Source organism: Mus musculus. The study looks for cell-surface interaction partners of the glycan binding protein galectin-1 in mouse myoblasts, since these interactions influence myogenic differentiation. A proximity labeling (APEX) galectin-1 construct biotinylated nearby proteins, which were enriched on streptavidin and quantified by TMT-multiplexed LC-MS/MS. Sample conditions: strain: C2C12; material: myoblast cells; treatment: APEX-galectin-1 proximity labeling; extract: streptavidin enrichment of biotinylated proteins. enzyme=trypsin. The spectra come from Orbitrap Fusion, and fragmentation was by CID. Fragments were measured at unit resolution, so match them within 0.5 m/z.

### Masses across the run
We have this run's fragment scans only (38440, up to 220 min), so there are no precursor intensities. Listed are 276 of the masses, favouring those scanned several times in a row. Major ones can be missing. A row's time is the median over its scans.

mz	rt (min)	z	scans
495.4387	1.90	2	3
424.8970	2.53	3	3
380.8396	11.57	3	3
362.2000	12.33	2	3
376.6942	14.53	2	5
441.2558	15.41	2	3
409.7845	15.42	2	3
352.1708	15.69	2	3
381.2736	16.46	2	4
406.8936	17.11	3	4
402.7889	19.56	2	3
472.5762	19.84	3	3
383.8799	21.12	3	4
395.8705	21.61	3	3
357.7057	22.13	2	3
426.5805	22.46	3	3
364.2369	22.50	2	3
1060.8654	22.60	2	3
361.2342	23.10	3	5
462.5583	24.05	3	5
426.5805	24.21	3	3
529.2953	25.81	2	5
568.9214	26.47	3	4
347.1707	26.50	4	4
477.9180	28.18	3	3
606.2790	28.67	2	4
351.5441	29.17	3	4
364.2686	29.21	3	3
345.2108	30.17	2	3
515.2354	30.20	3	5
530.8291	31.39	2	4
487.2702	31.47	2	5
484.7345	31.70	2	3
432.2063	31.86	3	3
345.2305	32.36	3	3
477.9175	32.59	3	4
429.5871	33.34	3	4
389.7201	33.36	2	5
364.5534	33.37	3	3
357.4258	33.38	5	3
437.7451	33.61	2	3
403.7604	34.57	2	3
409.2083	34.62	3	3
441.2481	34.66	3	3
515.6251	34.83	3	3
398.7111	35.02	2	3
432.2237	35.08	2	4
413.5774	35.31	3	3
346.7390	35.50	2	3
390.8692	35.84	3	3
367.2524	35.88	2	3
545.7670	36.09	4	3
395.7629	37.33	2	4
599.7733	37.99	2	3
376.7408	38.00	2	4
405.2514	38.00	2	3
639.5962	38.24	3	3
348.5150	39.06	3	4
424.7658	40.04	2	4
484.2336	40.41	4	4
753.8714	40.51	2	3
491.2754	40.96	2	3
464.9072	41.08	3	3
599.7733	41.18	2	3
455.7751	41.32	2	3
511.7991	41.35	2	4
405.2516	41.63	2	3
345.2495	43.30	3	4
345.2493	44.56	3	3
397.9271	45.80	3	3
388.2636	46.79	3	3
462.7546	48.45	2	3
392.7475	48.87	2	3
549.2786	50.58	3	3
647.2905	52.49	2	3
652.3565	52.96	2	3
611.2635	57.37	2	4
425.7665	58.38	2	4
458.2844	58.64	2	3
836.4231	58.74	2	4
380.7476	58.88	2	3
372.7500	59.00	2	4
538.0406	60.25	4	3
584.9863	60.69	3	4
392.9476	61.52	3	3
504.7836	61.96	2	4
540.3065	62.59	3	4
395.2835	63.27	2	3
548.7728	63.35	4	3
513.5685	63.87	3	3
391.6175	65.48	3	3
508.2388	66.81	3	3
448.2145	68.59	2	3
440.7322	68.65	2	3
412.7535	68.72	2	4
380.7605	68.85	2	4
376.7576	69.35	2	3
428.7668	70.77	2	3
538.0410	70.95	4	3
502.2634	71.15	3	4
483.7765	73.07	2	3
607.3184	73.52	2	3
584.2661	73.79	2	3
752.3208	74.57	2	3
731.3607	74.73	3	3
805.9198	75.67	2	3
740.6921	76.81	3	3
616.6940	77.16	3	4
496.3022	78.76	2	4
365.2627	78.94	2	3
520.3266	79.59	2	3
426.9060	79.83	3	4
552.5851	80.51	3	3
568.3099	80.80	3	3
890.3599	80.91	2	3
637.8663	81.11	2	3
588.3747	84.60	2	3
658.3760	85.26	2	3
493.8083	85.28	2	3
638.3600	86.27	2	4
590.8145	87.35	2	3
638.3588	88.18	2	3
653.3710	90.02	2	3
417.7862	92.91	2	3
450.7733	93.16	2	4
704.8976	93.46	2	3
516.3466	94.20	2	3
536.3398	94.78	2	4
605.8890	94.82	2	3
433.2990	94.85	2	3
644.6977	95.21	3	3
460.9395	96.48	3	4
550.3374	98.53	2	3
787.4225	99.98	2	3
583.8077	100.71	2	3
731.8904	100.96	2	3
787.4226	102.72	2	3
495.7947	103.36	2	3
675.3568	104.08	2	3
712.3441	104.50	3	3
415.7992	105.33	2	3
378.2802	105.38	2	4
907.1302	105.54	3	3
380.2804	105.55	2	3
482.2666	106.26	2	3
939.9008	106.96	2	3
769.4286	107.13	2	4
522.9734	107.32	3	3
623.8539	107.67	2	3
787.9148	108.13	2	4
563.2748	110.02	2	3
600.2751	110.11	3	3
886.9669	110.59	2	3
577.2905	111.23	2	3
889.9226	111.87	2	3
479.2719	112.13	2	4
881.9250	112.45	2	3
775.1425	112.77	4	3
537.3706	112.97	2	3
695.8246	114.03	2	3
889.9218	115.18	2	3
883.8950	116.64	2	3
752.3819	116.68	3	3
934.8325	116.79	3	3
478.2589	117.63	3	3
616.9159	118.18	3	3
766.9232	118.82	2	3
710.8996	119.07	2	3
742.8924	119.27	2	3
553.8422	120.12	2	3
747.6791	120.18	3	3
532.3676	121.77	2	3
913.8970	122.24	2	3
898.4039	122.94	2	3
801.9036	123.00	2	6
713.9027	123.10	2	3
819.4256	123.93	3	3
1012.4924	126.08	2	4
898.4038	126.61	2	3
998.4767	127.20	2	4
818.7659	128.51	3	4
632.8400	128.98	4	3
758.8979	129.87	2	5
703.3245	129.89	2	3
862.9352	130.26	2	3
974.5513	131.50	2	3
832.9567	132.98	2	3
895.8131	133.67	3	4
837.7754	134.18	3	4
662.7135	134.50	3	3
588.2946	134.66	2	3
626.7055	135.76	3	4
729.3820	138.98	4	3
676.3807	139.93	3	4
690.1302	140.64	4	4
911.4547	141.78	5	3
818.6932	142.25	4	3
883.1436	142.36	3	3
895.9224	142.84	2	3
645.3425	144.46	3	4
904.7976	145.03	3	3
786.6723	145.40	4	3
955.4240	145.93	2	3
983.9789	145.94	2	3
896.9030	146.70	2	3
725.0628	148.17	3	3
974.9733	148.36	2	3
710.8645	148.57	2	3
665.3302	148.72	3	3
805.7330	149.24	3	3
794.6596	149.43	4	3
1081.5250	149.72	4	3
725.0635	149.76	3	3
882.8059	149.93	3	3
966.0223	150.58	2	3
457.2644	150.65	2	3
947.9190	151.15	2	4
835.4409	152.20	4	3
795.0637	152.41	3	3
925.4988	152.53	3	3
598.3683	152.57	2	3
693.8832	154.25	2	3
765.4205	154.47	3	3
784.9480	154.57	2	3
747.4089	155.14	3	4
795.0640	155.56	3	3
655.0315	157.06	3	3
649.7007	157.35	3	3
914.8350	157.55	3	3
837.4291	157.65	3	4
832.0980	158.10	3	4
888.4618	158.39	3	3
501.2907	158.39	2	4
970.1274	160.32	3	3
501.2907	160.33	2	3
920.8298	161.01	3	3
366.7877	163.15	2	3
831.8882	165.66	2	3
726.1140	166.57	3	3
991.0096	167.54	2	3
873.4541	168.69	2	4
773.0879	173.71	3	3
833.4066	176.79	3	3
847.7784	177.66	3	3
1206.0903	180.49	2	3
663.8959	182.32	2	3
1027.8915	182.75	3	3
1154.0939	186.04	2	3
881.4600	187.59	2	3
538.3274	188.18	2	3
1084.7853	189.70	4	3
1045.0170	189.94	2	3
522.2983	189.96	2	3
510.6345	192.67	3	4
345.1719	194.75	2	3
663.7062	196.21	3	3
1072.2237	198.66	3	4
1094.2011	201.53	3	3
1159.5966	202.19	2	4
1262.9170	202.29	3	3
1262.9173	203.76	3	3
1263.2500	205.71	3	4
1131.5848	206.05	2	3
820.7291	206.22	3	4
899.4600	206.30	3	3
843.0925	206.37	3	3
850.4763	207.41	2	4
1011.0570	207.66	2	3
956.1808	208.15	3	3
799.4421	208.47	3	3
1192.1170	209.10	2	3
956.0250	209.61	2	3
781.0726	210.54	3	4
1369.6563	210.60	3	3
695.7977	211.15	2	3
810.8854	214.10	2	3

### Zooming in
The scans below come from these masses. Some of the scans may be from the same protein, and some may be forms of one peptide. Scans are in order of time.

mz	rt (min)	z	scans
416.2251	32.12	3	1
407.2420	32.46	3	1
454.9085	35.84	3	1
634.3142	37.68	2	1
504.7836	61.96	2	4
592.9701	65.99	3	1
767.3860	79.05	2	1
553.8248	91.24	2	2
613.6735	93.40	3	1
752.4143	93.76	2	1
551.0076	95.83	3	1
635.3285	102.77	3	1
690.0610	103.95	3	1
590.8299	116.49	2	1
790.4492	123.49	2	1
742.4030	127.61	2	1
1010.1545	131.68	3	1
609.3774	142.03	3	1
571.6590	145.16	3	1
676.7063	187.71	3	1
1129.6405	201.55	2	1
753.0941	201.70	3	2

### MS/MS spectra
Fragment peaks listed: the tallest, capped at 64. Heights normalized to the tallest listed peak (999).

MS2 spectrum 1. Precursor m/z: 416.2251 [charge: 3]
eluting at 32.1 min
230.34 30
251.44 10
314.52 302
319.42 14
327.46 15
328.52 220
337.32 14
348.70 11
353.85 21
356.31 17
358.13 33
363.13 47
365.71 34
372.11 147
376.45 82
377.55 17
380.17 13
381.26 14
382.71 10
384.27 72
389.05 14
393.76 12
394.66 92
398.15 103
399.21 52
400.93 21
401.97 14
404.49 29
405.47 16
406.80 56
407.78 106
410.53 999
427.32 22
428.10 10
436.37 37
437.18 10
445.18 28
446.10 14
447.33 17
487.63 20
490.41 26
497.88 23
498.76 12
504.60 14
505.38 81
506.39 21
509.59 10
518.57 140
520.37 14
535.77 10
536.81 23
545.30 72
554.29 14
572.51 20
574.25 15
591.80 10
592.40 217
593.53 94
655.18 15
Candidate: [+229.1629]-GC[+57.0215]AHSEK[+229.1629]
P(correct): 0.85
Next best: something unlisted (0.15)
Protein: Urokinase plasminogen activator surface receptor (Plaur, P35456)
Fragment ions:
- b4++, 328.52
- b5++, 372.11
- y1+, 376.45
- y1+ isotope, 377.55
- y5++, 400.93
- precursor-H2O+++, 410.53
- b6++, 436.37
- a3+, 490.41
- y2+, 505.38
- y2+ isotope, 506.39
- b3+, 518.57
- y3+, 592.40
- y3+ isotope, 593.53

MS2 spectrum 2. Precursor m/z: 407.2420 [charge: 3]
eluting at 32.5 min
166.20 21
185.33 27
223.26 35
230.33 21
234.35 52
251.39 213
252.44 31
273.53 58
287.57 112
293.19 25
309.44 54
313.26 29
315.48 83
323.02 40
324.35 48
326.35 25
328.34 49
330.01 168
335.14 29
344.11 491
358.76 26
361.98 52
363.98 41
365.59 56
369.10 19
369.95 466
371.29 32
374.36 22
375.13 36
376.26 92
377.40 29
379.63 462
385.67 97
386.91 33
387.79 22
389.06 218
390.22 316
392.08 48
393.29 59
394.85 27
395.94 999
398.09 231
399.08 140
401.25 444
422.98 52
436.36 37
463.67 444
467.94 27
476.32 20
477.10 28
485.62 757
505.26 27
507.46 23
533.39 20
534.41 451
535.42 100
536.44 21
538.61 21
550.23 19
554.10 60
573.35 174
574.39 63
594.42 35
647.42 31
Candidate: LHGQHLASK[+229.1629]
P(correct): 0.98
Protein: Torsin-3A (Tor3a, Q9ER38)
Fragment ions:
- b2+, 251.39
- b5++, 287.57
- y4-H2O++, 315.48
- b6++, 344.11
- y8+++, 369.95
- y1+, 376.26
- y1+ isotope, 377.40
- b7++, 379.63
- precursor-H2O+++, 401.25
- b4+, 436.36
- y7++, 485.62
- y3+, 534.41
- y3+ isotope, 535.42
- b5+, 573.35
- b5+ isotope, 574.39
- y4+, 647.42

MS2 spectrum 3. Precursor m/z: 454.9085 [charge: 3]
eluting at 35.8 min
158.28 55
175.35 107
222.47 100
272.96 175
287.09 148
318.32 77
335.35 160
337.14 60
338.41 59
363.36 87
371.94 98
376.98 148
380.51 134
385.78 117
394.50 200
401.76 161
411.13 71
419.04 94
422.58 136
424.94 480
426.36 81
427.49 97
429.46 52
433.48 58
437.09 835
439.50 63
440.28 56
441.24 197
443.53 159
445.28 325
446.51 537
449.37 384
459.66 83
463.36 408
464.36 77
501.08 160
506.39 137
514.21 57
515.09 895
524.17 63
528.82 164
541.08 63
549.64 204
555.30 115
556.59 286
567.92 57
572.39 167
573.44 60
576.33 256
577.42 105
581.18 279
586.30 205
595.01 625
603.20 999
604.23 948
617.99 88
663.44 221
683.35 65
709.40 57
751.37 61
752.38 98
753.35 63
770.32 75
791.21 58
Candidate: [+229.1629]-GREQSLQC[+57.0215]R
P(correct): 0.99
Protein: Urokinase plasminogen activator surface receptor (Plaur, P35456)
Fragment ions:
- y1-NH3+, 158.28
- y1+, 175.35
- b2++, 222.47
- b3++ or b1+, 287.09
- y2-NH3+, 318.32
- y2+, 335.35
- b5++, 394.50
- b2-NH3+, 426.36
- b2+, 443.53
- y3-H2O+, 445.28
- precursor-H2O+++, 449.37
- y3+, 463.36
- y3+ isotope, 464.36
- b7++, 515.09
- b3+, 572.39
- b3+ isotope, 573.44
- y4+, 576.33
- y4+ isotope, 577.42
- b8++, 595.01
- y5+, 663.44

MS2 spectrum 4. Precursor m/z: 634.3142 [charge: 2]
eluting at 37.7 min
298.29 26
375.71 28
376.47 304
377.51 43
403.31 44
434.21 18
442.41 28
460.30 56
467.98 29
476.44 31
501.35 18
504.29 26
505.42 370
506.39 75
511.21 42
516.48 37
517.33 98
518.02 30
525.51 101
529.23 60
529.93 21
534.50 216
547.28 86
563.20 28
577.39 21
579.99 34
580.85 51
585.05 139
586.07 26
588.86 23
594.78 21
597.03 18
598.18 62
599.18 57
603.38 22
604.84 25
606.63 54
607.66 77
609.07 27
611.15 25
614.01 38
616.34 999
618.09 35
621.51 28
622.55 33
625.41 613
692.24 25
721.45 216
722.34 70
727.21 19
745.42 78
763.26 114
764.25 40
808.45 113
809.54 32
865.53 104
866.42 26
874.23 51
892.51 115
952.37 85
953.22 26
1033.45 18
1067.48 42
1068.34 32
Candidate: VTDSGSSEEK[+229.1629]
P(correct): 0.99
Protein: Osteopontin (Spp1, P10923)
Fragment ions:
- b3-H2O+, 298.29
- y1+, 376.47
- y1+ isotope, 377.51
- b4+, 403.31
- b5+, 460.30
- y2+, 505.42
- y2+ isotope, 506.39
- y8-H2O++, 525.51
- b6-H2O+, 529.23
- y8++, 534.50
- b6+, 547.28
- y9++, 585.05
- b7-H2O+, 616.34
- precursor-H2O++, 625.41
- y4+, 721.45
- y4+ isotope, 722.34
- b8-H2O+, 745.42
- b8+, 763.26
- b8+ isotope, 764.25
- y5+, 808.45
- y5+ isotope, 809.54
- y6+, 865.53
- y6+ isotope, 866.42
- b9+, 892.51
- y7+, 952.37
- y7+ isotope, 953.22
- y8+, 1067.48
- y8+ isotope, 1068.34

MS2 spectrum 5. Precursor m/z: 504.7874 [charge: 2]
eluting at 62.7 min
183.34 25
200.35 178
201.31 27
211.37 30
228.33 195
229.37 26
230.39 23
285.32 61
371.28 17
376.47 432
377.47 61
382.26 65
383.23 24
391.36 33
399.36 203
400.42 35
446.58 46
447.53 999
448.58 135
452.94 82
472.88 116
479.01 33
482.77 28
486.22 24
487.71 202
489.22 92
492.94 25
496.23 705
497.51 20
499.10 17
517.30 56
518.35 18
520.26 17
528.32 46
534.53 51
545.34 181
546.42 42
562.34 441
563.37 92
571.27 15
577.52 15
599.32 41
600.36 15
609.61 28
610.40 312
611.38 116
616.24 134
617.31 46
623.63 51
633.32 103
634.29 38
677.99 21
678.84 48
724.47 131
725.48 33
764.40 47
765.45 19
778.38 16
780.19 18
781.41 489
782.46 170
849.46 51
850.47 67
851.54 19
Candidate: NLGNYAK[+229.1629]
P(correct): 0.95
Protein: Leucine-rich repeat-containing protein 17 (Lrrc17, Q9CXD9)
Fragment ions:
- a2+, 200.35
- b2-NH3+, 211.37
- b2+, 228.33
- b3+, 285.32
- y1+, 376.47
- y1+ isotope, 377.47
- b4-NH3+, 382.26
- b4-NH3+ isotope, 383.23
- y5++, 391.36
- b4+, 399.36
- b4+ isotope, 400.42
- y2+, 447.53
- y2+ isotope, 448.58
- precursor-H2O++, 496.23
- b5-NH3+, 545.34
- b5-NH3+ isotope, 546.42
- b5+, 562.34
- b5+ isotope, 563.37
- y3+, 610.40
- y3+ isotope, 611.38
- b6-NH3+, 616.24
- b6-NH3+ isotope, 617.31
- b6+, 633.32
- b6+ isotope, 634.29
- y4+, 724.47
- y4+ isotope, 725.48
- y5+, 781.41
- y5+ isotope, 782.46

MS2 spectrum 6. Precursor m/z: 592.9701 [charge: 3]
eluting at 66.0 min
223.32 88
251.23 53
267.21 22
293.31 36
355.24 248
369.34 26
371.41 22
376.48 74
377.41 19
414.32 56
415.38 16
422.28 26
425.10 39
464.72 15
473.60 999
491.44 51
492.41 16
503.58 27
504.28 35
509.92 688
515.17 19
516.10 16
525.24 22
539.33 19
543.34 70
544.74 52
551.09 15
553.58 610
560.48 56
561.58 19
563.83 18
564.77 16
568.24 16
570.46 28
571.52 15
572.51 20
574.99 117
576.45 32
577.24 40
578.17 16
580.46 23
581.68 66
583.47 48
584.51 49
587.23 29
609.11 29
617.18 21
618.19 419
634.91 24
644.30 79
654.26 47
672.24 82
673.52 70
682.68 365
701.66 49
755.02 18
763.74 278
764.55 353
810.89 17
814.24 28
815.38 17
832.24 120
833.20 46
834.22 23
Candidate: SYYEEC[+57.0215]PK[+229.1629]DK[+229.1629]
P(correct): 0.99
Protein: Leucine-rich repeat-containing protein 17 (Lrrc17, Q9CXD9)
Fragment ions:
- a2+, 223.32
- b2+, 251.23
- y1+, 376.48
- y1+ isotope, 377.41
- b3+, 414.32
- b3+ isotope, 415.38
- y4++, 473.60
- y2+, 491.44
- y2+ isotope, 492.41
- y8+++, 509.92
- b4+, 543.34
- y5++, 553.58
- y6++, 618.19
- b5+, 672.24
- y7++, 682.68
- y8++, 763.74
- b6+, 832.24
- b6+ isotope, 833.20

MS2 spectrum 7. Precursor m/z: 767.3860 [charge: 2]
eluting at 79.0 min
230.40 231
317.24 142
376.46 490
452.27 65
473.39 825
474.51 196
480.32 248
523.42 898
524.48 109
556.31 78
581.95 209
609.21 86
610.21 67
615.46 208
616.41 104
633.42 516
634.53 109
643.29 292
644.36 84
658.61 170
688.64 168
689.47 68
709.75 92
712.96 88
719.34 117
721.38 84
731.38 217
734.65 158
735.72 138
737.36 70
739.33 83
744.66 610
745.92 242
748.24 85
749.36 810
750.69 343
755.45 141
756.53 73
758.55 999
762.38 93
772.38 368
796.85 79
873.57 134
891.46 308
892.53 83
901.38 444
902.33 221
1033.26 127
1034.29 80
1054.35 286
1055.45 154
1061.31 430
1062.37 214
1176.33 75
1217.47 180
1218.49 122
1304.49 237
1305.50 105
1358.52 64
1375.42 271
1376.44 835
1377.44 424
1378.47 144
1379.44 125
Candidate: [+229.1629]-SYYEEC[+57.0215]PK[+229.1629]
P(correct): 0.99
Protein: Leucine-rich repeat-containing protein 17 (Lrrc17, Q9CXD9)
Fragment ions:
- b1+, 317.24
- y1+, 376.46
- a2+, 452.27
- y2+, 473.39
- y2+ isotope, 474.51
- b2+, 480.32
- y7++, 609.21
- a3+ or y3-H2O+, 615.46
- y3+, 633.42
- y3+ isotope, 634.53
- b3+, 643.29
- b3+ isotope, 644.36
- precursor-H2O++, 758.55
- y4+, 762.38
- b4+, 772.38
- y5+, 891.46
- y5+ isotope, 892.53
- b5+, 901.38
- b5+ isotope, 902.33
- b6+, 1061.31
- b6+ isotope, 1062.37
- y7+, 1217.47
- y7+ isotope, 1218.49

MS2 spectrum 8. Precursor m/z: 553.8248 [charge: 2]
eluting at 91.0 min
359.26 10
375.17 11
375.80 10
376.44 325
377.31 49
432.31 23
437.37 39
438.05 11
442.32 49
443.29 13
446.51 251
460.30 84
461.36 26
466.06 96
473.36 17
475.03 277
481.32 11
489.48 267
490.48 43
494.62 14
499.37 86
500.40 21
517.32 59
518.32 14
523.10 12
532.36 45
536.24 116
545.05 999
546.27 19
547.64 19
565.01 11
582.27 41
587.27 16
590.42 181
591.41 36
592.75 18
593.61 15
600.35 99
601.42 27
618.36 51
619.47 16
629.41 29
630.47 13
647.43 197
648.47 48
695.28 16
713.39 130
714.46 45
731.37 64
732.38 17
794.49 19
Candidate: SQPFSALK[+229.1629]
P(correct): 0.99
Protein: Carboxypeptidase M (Cpm, Q80V42)
Fragment ions:
- y1+, 376.44
- y1+ isotope, 377.31
- a4+, 432.31
- b4-H2O+, 442.32
- y6++, 446.51
- b4+, 460.30
- b4+ isotope, 461.36
- y2+, 489.48
- y2+ isotope, 490.48
- precursor-H2O++, 545.05
- a6+, 590.42
- b6-H2O+, 600.35
- b6+, 618.36
- b6+ isotope, 619.47
- y4-H2O+, 629.41
- y4+, 647.43
- y4+ isotope, 648.47
- b7-H2O+, 713.39
- b7+, 731.37
- b7+ isotope, 732.38

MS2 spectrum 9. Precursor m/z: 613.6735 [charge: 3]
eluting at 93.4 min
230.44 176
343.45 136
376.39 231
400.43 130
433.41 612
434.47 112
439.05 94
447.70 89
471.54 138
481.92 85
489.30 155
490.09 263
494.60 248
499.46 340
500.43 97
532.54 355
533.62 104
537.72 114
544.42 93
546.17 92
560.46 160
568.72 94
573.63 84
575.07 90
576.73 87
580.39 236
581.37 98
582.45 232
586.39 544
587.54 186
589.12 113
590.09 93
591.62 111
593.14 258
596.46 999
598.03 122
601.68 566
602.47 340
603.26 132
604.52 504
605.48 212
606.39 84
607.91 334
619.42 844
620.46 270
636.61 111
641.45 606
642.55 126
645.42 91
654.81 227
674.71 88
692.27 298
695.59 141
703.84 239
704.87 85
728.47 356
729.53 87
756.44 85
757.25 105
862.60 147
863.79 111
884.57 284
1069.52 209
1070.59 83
Candidate: TPEEYK[+229.1629]GWSVGK[+229.1629]
P(correct): 0.99
Protein: Leucine-rich repeat-containing protein 17 (Lrrc17, Q9CXD9)
Fragment ions:
- y1+, 376.39
- y2+, 433.41
- y2+ isotope, 434.47
- b6++, 489.30
- y3+, 532.54
- y3+ isotope, 533.62
- y11+++, 580.39
- precursor-H2O+++, 607.91
- y4+, 619.42
- b9++, 654.81
- y8++, 692.27
- b10++, 703.84
- y9++, 756.44
- y6+, 862.60

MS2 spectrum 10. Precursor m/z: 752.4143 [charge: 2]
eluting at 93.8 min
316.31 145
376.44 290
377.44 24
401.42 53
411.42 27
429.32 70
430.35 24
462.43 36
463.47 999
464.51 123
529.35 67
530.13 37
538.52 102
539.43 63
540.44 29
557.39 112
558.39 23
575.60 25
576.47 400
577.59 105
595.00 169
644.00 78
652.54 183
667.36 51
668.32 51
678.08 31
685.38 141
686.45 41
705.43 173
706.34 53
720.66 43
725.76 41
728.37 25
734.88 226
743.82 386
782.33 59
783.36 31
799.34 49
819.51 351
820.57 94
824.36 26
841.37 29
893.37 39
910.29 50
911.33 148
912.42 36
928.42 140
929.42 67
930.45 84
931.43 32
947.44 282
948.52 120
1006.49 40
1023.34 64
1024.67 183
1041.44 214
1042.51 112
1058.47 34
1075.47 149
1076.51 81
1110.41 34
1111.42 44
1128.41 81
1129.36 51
Candidate: SLDLQQNEISK[+229.1629]
P(correct): 0.99
Protein: Leucine-rich repeat-containing protein 17 (Lrrc17, Q9CXD9)
Fragment ions:
- b3+, 316.31
- y1+, 376.44
- y1+ isotope, 377.44
- b4+, 429.32
- b4+ isotope, 430.35
- y2+, 463.47
- y2+ isotope, 464.51
- y7++, 538.52
- b5+, 557.39
- y3+, 576.47
- y3+ isotope, 577.59
- y8++, 595.00
- y9++, 652.54
- b6-H2O+, 667.36
- b6-NH3+, 668.32
- b6+, 685.38
- b6+ isotope, 686.45
- y4+, 705.43
- y4+ isotope, 706.34
- precursor-H2O++, 743.82
- b7-NH3+, 782.33
- b7-NH3+ isotope, 783.36
- b7+, 799.34
- y5+, 819.51
- y5+ isotope, 820.57
- b8-NH3+, 911.33
- b8-NH3+ isotope, 912.42
- b8+, 928.42
- y6-NH3+, 930.45
- y6-NH3+ isotope, 931.43
- y6+, 947.44
- y6+ isotope, 948.52
- b9-NH3+, 1024.67
- b9+, 1041.44
- b9+ isotope, 1042.51
- y7+, 1075.47
- y7+ isotope, 1076.51
- b10-NH3+, 1111.42
- b10+, 1128.41
- b10+ isotope, 1129.36

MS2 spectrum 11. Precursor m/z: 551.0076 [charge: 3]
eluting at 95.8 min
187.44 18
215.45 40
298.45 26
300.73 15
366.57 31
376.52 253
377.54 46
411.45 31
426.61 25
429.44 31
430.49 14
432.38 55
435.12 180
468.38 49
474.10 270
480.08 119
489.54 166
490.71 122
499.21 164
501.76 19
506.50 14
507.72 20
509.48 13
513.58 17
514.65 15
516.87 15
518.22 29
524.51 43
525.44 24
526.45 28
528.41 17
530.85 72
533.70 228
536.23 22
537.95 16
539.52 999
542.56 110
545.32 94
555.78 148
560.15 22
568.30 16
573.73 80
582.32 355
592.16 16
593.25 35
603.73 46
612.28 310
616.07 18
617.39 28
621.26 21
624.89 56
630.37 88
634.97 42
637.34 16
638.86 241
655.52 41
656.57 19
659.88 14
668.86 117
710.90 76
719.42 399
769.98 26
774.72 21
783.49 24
Candidate: LTTLLLQHNQIK[+229.1629]
P(correct): 0.99
Protein: Leucine-rich repeat-containing protein 17 (Lrrc17, Q9CXD9)
Fragment ions:
- y1+, 376.52
- y1+ isotope, 377.54
- b4-H2O+, 411.45
- b4+, 429.44
- y5++, 435.12
- y10+++, 480.08
- y2+, 489.54
- y6++, 499.21
- b5-H2O+, 524.51
- b5+, 542.56
- precursor-H2O+++, 545.32
- y7++, 555.78
- b10++, 582.32
- y8++, 612.28
- b11++, 638.86
- b6+, 655.52
- b6+ isotope, 656.57
- y9++, 668.86
- y10++, 719.42

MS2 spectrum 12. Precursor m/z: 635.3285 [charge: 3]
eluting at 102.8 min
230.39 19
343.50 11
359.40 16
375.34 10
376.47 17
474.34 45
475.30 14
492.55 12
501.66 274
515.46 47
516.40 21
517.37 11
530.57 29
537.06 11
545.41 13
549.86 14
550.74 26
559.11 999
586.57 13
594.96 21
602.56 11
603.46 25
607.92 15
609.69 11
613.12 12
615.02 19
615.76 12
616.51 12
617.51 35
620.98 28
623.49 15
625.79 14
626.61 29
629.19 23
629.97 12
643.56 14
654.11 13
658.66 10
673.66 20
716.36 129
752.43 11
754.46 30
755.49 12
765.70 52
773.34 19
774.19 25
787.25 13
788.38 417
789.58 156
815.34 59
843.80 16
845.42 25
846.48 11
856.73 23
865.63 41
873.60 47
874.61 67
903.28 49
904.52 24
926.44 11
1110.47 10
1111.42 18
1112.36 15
Candidate: [+229.1629]-EWQDDRELEVVTR
P(correct): 0.99
Protein: Urokinase plasminogen activator surface receptor (Plaur, P35456)
Fragment ions:
- y4+, 474.34
- y4+ isotope, 475.30
- y8++, 501.66
- b6++, 530.57
- y9++, 559.11
- b7++, 594.96
- y5+, 603.46
- y6+, 716.36
- b10++, 765.70
- b4+, 788.38
- b4+ isotope, 789.58
- y7+, 845.42
- y7+ isotope, 846.48
- b12++, 865.63
- b5+, 903.28

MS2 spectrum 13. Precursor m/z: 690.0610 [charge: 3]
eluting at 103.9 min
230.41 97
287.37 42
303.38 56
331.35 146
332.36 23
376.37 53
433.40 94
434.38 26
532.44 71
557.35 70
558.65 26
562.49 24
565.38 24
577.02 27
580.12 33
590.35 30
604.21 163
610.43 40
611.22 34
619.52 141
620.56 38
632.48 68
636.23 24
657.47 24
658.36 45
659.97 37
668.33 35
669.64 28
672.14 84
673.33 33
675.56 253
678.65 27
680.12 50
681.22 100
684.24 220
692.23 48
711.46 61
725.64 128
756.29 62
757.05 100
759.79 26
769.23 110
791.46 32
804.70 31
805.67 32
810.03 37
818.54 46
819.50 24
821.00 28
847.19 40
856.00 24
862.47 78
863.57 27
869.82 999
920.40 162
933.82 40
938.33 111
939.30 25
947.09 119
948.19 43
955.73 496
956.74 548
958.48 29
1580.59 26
Compared with scan 9, this peptide measures about 229.16 Da heavier. The peaks in common include scan 9's y1+, y2+, y3+, y4+, y6+ and y8++. Shifted by that mass, divided by the ion's charge: scan 9's b6++ to 604.21, b9++ to 769.23, b10++ to 818.54.
Candidate: [+229.1629]-TPEEYK[+229.1629]GWSVGK[+229.1629]
P(correct): 0.99
Protein: Leucine-rich repeat-containing protein 17 (Lrrc17, Q9CXD9)
Fragment ions:
- a1+, 303.38
- b1+, 331.35
- y1+, 376.37
- y2+, 433.40
- y2+ isotope, 434.38
- y3+, 532.44
- b3+, 557.35
- b6++, 604.21
- y7++, 610.43
- y4+, 619.52
- y4+ isotope, 620.56
- b7++, 632.48
- b4-H2O+, 668.33
- precursor-H2O+++, 684.24
- y8++, 692.23
- b8++, 725.64
- b9++, 769.23
- y5+, 805.67
- b10++, 818.54
- y10++, 821.00
- b11++, 847.19
- y6+, 862.47
- y6+ isotope, 863.57
- y11++, 869.82

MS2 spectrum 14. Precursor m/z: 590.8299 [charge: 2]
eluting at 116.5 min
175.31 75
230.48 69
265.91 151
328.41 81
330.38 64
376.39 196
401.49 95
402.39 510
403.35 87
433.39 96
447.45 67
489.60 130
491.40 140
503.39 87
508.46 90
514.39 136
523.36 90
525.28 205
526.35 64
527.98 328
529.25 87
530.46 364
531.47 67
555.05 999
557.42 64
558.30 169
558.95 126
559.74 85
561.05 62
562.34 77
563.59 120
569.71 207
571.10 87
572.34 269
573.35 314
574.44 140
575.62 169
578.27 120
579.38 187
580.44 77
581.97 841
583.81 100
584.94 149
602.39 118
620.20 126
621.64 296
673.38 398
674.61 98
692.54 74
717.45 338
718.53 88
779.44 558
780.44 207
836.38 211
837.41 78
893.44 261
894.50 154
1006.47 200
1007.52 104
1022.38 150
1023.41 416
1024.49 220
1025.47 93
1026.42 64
Candidate: [+229.1629]-GDSLAYGLR
P(correct): 0.99
Protein: Osteopontin (Spp1, P10923)
Fragment ions:
- y1+, 175.31
- b2+, 402.39
- b2+ isotope, 403.35
- y5-NH3+, 562.34
- y5+, 579.38
- y5+ isotope, 580.44
- precursor-H2O++, 581.97
- b4+, 602.39
- b5+, 673.38
- y6+, 692.54
- y7+, 779.44
- y7+ isotope, 780.44
- b6+, 836.38
- b6+ isotope, 837.41
- b7+, 893.44
- y8+, 894.50
- b8+, 1006.47
- b8+ isotope, 1007.52

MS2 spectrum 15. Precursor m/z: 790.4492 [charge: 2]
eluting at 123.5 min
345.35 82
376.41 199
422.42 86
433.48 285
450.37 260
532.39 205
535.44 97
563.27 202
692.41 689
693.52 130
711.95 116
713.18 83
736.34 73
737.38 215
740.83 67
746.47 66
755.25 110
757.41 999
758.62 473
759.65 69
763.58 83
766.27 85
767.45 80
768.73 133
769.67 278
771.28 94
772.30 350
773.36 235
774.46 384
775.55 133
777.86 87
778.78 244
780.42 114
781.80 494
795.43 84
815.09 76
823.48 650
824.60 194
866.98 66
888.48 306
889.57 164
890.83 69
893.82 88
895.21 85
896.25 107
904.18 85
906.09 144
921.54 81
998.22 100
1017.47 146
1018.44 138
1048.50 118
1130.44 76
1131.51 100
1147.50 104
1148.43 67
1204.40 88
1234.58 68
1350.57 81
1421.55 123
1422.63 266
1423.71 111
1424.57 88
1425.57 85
Candidate: [+229.1629]-GYLEMPQVGK[+229.1629]
P(correct): 0.99
Protein: Torsin-3A (Tor3a, Q9ER38)
Fragment ions:
- y1+, 376.41
- a2+, 422.42
- y2+, 433.48
- b2+, 450.37
- y3+, 532.39
- a3+, 535.44
- b3+, 563.27
- b4+, 692.41
- b4+ isotope, 693.52
- y5+, 757.41
- precursor-H2O++, 781.80
- b5+, 823.48
- b5+ isotope, 824.60
- y6+, 888.48
- y6+ isotope, 889.57
- y7+, 1017.47
- b7+, 1048.50
- b8+, 1147.50
- b8+ isotope, 1148.43

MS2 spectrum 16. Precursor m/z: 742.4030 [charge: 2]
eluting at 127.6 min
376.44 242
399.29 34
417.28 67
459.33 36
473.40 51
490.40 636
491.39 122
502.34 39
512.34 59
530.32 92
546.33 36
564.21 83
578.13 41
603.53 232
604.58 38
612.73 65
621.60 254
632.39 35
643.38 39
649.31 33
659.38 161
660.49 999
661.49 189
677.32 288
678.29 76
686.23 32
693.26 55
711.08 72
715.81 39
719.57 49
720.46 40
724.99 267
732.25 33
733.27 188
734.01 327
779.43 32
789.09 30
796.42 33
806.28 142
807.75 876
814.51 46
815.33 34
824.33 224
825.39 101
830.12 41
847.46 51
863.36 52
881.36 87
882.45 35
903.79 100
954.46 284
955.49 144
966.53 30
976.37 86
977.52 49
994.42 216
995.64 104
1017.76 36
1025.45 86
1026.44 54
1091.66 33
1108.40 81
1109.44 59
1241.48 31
Candidate: IESEAFFGLNK[+229.1629]
P(correct): 0.99
Protein: Leucine-rich repeat-containing protein 17 (Lrrc17, Q9CXD9)
Fragment ions:
- y1+, 376.44
- b4+, 459.33
- y2-NH3+, 473.40
- y2+, 490.40
- y2+ isotope, 491.39
- b5-H2O+, 512.34
- b5+, 530.32
- y3+, 603.53
- y3+ isotope, 604.58
- y9++, 621.60
- y4-NH3+, 643.38
- a6+, 649.31
- b6-H2O+, 659.38
- y4+, 660.49
- y4+ isotope, 661.49
- b6+, 677.32
- b6+ isotope, 678.29
- precursor-H2O++, 733.27
- a7+, 796.42
- b7-H2O+, 806.28
- y5+, 807.75
- b7+, 824.33
- b7+ isotope, 825.39
- b8-H2O+, 863.36
- b8+, 881.36
- b8+ isotope, 882.45
- y6+, 954.46
- y6+ isotope, 955.49
- a9+, 966.53
- b9-H2O+, 976.37
- b9-H2O+ isotope, 977.52
- b9+, 994.42
- y7+, 1025.45
- y7+ isotope, 1026.44
- b10-NH3+, 1091.66
- b10+, 1108.40
- b10+ isotope, 1109.44

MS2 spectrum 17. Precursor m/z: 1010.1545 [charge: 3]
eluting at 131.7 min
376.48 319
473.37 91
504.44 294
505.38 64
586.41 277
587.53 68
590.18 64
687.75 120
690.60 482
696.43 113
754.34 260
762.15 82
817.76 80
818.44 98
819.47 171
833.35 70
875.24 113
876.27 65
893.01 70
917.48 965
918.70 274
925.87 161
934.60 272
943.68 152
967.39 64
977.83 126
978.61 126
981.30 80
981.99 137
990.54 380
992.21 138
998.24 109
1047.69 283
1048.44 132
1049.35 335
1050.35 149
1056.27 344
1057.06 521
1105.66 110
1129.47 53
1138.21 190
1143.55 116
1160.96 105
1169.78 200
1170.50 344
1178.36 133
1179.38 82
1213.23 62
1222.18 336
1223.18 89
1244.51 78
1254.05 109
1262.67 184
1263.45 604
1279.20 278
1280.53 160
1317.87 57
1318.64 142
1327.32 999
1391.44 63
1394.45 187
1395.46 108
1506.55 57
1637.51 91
Candidate: DK[+229.1629]LPAYPETFDQDTEDDEWQK[+229.1629]
P(correct): 0.98
Protein: Leucine-rich repeat-containing protein 17 (Lrrc17, Q9CXD9)
Fragment ions:
- y1+, 376.48
- b2+, 473.37
- y2+, 504.44
- y2+ isotope, 505.38
- b3+, 586.41
- b3+ isotope, 587.53
- y7++, 590.18
- y3+, 690.60
- b10++, 696.43
- b5+ or b11++, 754.34
- y10++, 762.15
- b12++, 817.76
- y4+, 819.47
- y12++, 893.01
- b6+, 917.48
- b14++, 925.87
- y5+, 934.60
- y13++, 943.68
- b15++, 990.54
- y6+, 1049.35
- y6+ isotope, 1050.35
- y15++, 1056.27
- b17++, 1105.66
- y16++, 1138.21
- b8+, 1143.55
- b18++, 1170.50
- y7+, 1178.36
- y7+ isotope, 1179.38
- y18-H2O++, 1213.23
- y18++, 1222.18
- b9+, 1244.51
- b19-H2O++, 1254.05
- y8-NH3+, 1262.67
- b19++, 1263.45
- b20++, 1327.32
- y9+, 1394.45
- y9+ isotope, 1395.46
- b11+, 1506.55
- y11+, 1637.51

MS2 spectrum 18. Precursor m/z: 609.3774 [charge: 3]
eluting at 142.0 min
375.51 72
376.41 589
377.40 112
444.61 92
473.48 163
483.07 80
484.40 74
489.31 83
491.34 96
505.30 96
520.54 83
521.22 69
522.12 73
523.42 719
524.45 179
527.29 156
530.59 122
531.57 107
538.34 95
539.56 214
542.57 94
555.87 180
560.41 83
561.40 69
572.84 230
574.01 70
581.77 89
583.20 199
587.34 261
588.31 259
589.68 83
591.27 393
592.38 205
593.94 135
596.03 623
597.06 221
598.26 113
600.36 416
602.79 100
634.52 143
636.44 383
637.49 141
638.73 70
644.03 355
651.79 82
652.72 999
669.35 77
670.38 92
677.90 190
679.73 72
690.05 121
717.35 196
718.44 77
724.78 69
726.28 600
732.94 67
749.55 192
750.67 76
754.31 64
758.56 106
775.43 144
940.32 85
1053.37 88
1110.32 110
Candidate: YK[+229.1629]DTNLLILFK[+229.1629]
P(correct): 0.95
Protein: Lupus La protein homolog (Ssb, P32067)
Fragment ions:
- y4++, 375.51
- y1+, 376.41
- y1+ isotope, 377.40
- b6++, 483.07
- y2+, 523.42
- y2+ isotope, 524.45
- b7++, 539.56
- b8++ or y8++, 596.03
- b3+ or y3+, 636.44
- b9++, 652.72
- b10++, 726.28
- y4+, 749.55
- y4+ isotope, 750.67

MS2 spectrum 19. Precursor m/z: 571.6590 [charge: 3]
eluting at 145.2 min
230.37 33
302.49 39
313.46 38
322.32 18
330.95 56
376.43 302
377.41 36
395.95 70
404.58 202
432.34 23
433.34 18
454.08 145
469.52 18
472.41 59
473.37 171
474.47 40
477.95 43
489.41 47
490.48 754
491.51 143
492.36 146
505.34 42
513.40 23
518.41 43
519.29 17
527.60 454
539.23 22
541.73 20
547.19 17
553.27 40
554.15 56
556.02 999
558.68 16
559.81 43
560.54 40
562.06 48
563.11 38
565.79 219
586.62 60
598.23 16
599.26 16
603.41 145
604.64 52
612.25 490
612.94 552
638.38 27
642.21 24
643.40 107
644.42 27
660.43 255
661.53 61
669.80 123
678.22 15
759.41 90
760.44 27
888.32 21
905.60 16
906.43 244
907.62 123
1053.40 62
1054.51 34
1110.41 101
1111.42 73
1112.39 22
Relative to scan 16, the neutral mass is about 229.16 Da heavier. The peaks in common include scan 16's y1+, y2+, y3+ and y4+. Shifted by that mass: scan 16's b5+ to 759.41, b6+ to 906.43, b7+ to 1053.40, b8+ to 1110.41.
Candidate: [+229.1629]-IESEAFFGLNK[+229.1629]
P(correct): 0.99
Protein: Leucine-rich repeat-containing protein 17 (Lrrc17, Q9CXD9)
Fragment ions:
- y4++, 330.95
- y1+, 376.43
- y1+ isotope, 377.41
- y5++, 404.58
- b6++, 454.08
- y2-NH3+, 473.37
- y2-NH3+ isotope, 474.47
- y6++, 477.95
- y2+, 490.48
- y2+ isotope, 491.51
- y7++, 513.40
- b7-H2O++, 518.41
- b7++, 527.60
- b8++, 556.02
- precursor-H2O+++, 565.79
- y3+, 603.41
- b9++, 612.25
- y4-NH3+, 643.40
- y4-NH3+ isotope, 644.42
- y4+, 660.43
- y4+ isotope, 661.53
- b10++, 669.80
- b5+, 759.41
- b5+ isotope, 760.44
- b6+, 906.43
- b6+ isotope, 907.62
- b7+, 1053.40
- b7+ isotope, 1054.51
- b8+, 1110.41
- b8+ isotope, 1111.42

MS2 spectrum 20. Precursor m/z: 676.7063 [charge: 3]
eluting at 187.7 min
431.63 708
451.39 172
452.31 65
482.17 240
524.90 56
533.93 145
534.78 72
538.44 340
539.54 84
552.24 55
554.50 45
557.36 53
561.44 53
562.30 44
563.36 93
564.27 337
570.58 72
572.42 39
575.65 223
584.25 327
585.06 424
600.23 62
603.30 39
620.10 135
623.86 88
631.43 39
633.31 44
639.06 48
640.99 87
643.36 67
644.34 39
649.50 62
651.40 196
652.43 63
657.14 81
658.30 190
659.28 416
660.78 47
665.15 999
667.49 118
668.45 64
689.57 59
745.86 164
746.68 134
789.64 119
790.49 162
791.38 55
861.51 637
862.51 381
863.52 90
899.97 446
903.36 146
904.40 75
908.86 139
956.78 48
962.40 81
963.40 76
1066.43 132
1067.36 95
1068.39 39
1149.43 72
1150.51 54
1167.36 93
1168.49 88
Candidate: VLTEEAFIYTPLLSYLR
P(correct): 0.99
Protein: Leucine-rich repeat-containing protein 17 (Lrrc17, Q9CXD9)
Fragment ions:
- y7++, 431.63
- y3+, 451.39
- y8++, 482.17
- b9++, 533.93
- y4+, 538.44
- y4+ isotope, 539.54
- y9++, 563.36
- b5+, 572.42
- b10++, 584.25
- y10++, 620.10
- b11-H2O++, 623.86
- b6+, 643.36
- y5+, 651.40
- y5+ isotope, 652.43
- b12++, 689.57
- b13++, 745.86
- b14++, 789.64
- b7+, 790.49
- b7+ isotope, 791.38
- y7+, 861.51
- y7+ isotope, 862.51
- b8+, 903.36
- b8+ isotope, 904.40
- y15++, 908.86
- y8+, 962.40
- b9+, 1066.43
- b9+ isotope, 1067.36

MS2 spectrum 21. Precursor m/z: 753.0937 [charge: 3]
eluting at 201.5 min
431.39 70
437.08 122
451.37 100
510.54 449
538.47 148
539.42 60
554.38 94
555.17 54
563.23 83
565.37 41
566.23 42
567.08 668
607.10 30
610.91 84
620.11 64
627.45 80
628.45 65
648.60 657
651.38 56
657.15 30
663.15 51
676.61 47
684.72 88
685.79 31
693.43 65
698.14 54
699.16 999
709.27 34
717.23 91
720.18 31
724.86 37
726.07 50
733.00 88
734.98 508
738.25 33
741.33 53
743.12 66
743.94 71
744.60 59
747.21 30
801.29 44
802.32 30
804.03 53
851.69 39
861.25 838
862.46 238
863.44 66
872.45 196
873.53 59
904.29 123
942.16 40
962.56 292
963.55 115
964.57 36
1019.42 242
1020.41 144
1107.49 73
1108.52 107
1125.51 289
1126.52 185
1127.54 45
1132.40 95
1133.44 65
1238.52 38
Compared with scan 20, this peptide measures about 229.16 Da heavier. Shared peaks include that scan's y3+, y4+, y5+, y7+, y8+ and y9++. Moved by the same mass, divided by the ion's charge: scan 20's b5+ to 801.29, b6+ to 872.45, b7+ to 1019.42, b8+ to 1132.40, b9++ to 648.60.
Candidate: [+229.1629]-VLTEEAFIYTPLLSYLR
P(correct): 0.99
Protein: Leucine-rich repeat-containing protein 17 (Lrrc17, Q9CXD9)
Fragment ions:
- y3+, 451.37
- b7++, 510.54
- y4+, 538.47
- y4+ isotope, 539.42
- y9-H2O++, 554.38
- y9++, 563.23
- b8++, 567.08
- y10-H2O++, 610.91
- b9++, 648.60
- y5+, 651.38
- y11++, 693.43
- b10++, 699.16
- b5+, 801.29
- b5+ isotope, 802.32
- b12++, 804.03
- y7+, 861.25
- b6+, 872.45
- b6+ isotope, 873.53
- b14++, 904.29
- y8+, 962.56
- y8+ isotope, 963.55
- b7+, 1019.42
- b7+ isotope, 1020.41
- y9-NH3+, 1108.52
- y9+, 1125.51
- y9+ isotope, 1126.52
- b8+, 1132.40
- b8+ isotope, 1133.44
- y10+, 1238.52

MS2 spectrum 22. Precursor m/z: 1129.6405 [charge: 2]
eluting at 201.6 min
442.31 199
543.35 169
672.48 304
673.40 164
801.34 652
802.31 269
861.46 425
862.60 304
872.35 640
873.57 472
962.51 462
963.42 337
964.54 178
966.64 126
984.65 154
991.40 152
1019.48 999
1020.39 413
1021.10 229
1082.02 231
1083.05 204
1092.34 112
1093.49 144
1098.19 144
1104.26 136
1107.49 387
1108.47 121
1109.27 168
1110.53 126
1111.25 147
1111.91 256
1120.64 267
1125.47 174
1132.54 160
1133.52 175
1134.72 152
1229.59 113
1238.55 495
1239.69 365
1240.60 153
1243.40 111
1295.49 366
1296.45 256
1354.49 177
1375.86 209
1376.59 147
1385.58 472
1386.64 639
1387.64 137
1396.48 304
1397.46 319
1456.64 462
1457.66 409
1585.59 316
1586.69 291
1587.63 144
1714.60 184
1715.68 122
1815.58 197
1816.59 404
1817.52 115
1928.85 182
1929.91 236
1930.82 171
Candidate: [+229.1629]-VLTEEAFIYTPLLSYLR with an M+1 precursor
P(correct): 0.99
Protein: Leucine-rich repeat-containing protein 17 (Lrrc17, Q9CXD9)
Fragment ions:
- b2+, 442.31
- b3+, 543.35
- b4+, 672.48
- b4+ isotope, 673.40
- b5+, 801.34
- b5+ isotope, 802.31
- y7+, 861.46
- y7+ isotope, 862.60
- b6+, 872.35
- y8+, 962.51
- y8+ isotope, 963.42
- a7+, 991.40
- b7+, 1019.48
- b7+ isotope, 1020.39
- y9+, 1125.47
- b8+, 1132.54
- y10+, 1238.55
- y10+ isotope, 1239.69
- b9+, 1295.49
- b9+ isotope, 1296.45
- y11+, 1385.58
- b10+, 1396.48
- b10+ isotope, 1397.46
- y12+, 1456.64
- y12+ isotope, 1457.66
- y13+, 1585.59
- y13+ isotope, 1586.69
- y14+, 1714.60
- y14+ isotope, 1715.68
- y15+, 1815.58
- y16+, 1928.85
- y16+ isotope, 1929.91

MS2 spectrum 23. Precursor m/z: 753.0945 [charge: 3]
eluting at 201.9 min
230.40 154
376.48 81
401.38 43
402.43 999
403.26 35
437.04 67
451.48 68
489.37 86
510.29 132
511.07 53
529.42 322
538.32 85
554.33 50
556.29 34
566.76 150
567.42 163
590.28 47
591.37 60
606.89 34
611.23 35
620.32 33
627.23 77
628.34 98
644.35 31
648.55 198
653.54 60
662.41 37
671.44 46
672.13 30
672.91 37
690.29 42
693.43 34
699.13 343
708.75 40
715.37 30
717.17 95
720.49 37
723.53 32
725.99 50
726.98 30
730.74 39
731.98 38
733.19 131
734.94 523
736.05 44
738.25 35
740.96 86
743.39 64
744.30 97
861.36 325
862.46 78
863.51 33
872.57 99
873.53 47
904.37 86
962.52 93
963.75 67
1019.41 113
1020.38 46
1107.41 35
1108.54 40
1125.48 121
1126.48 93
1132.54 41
The same precursor as scan 21 and at about the same time. Recurring here: scan 21's b9++, b10++, b14++, y4+, y7+, y8+, y9+ and y11++.
Candidate: [+229.1629]-VLTEEAFIYTPLLSYLR
P(correct): 0.90
Protein: Leucine-rich repeat-containing protein 17 (Lrrc17, Q9CXD9)
Fragment ions:
- b7++, 510.29
- y4+, 538.32
- b8++, 566.76
- b9++, 648.55
- y11++, 693.43
- b10++, 699.13
- y7+, 861.36
- y7+ isotope, 862.46
- b6+, 872.57
- b6+ isotope, 873.53
- b14++, 904.37
- y8+, 962.52
- b7+, 1019.41
- b7+ isotope, 1020.38
- y9+, 1125.48
- y9+ isotope, 1126.48
- b8+, 1132.54

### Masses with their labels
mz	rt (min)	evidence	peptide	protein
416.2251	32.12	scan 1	[+229.1629]-GC[+57.0215]AHSEK[+229.1629]	Plaur
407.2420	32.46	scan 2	LHGQHLASK[+229.1629]	Tor3a
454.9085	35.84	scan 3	[+229.1629]-GREQSLQC[+57.0215]R	Plaur
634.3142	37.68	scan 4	VTDSGSSEEK[+229.1629]	Spp1
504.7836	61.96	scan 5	NLGNYAK[+229.1629]	Lrrc17
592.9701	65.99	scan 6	SYYEEC[+57.0215]PK[+229.1629]DK[+229.1629]	Lrrc17
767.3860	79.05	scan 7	[+229.1629]-SYYEEC[+57.0215]PK[+229.1629]	Lrrc17
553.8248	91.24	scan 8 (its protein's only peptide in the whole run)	SQPFSALK[+229.1629]	Cpm (rests on one peptide)
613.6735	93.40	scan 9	TPEEYK[+229.1629]GWSVGK[+229.1629]	Lrrc17
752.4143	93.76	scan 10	SLDLQQNEISK[+229.1629]	Lrrc17
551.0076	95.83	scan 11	LTTLLLQHNQIK[+229.1629]	Lrrc17
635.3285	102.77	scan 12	[+229.1629]-EWQDDRELEVVTR	Plaur
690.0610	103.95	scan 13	[+229.1629]-TPEEYK[+229.1629]GWSVGK[+229.1629]	Lrrc17
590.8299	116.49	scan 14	[+229.1629]-GDSLAYGLR	Spp1
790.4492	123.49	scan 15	[+229.1629]-GYLEMPQVGK[+229.1629]	Tor3a
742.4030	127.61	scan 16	IESEAFFGLNK[+229.1629]	Lrrc17
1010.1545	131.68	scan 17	DK[+229.1629]LPAYPETFDQDTEDDEWQK[+229.1629]	Lrrc17
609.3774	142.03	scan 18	YK[+229.1629]DTNLLILFK[+229.1629]	Ssb
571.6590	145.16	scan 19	[+229.1629]-IESEAFFGLNK[+229.1629]	Lrrc17
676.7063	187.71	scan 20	VLTEEAFIYTPLLSYLR	Lrrc17
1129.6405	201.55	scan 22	[+229.1629]-VLTEEAFIYTPLLSYLR with an M+1 precursor	Lrrc17
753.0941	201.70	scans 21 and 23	[+229.1629]-VLTEEAFIYTPLLSYLR	Lrrc17

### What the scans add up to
- Scans 1, 3 and 12: 3 peptides of Urokinase plasminogen activator surface receptor (Plaur, P35456). These scans cover residues 54-73 and 132-140 of its 327 residues.
- Scans 2 and 15: 2 peptides of Torsin-3A (Tor3a, Q9ER38). These scans cover residues 122-130 and 138-147 of its 385 residues.
- Scans 4 and 14: 2 peptides of Osteopontin (Spp1, P10923). These scans cover residues 21-30 and 145-153 of its 294 residues.
- Scans 5, 6, 7, 9, 10, 11, 13, 16, 17, 19, 20, 21, 22 and 23: 9 peptides of Leucine-rich repeat-containing protein 17 (Lrrc17, Q9CXD9). These scans cover residues 111-161, 187-193, 382-393 and 397-425 of its 443 residues.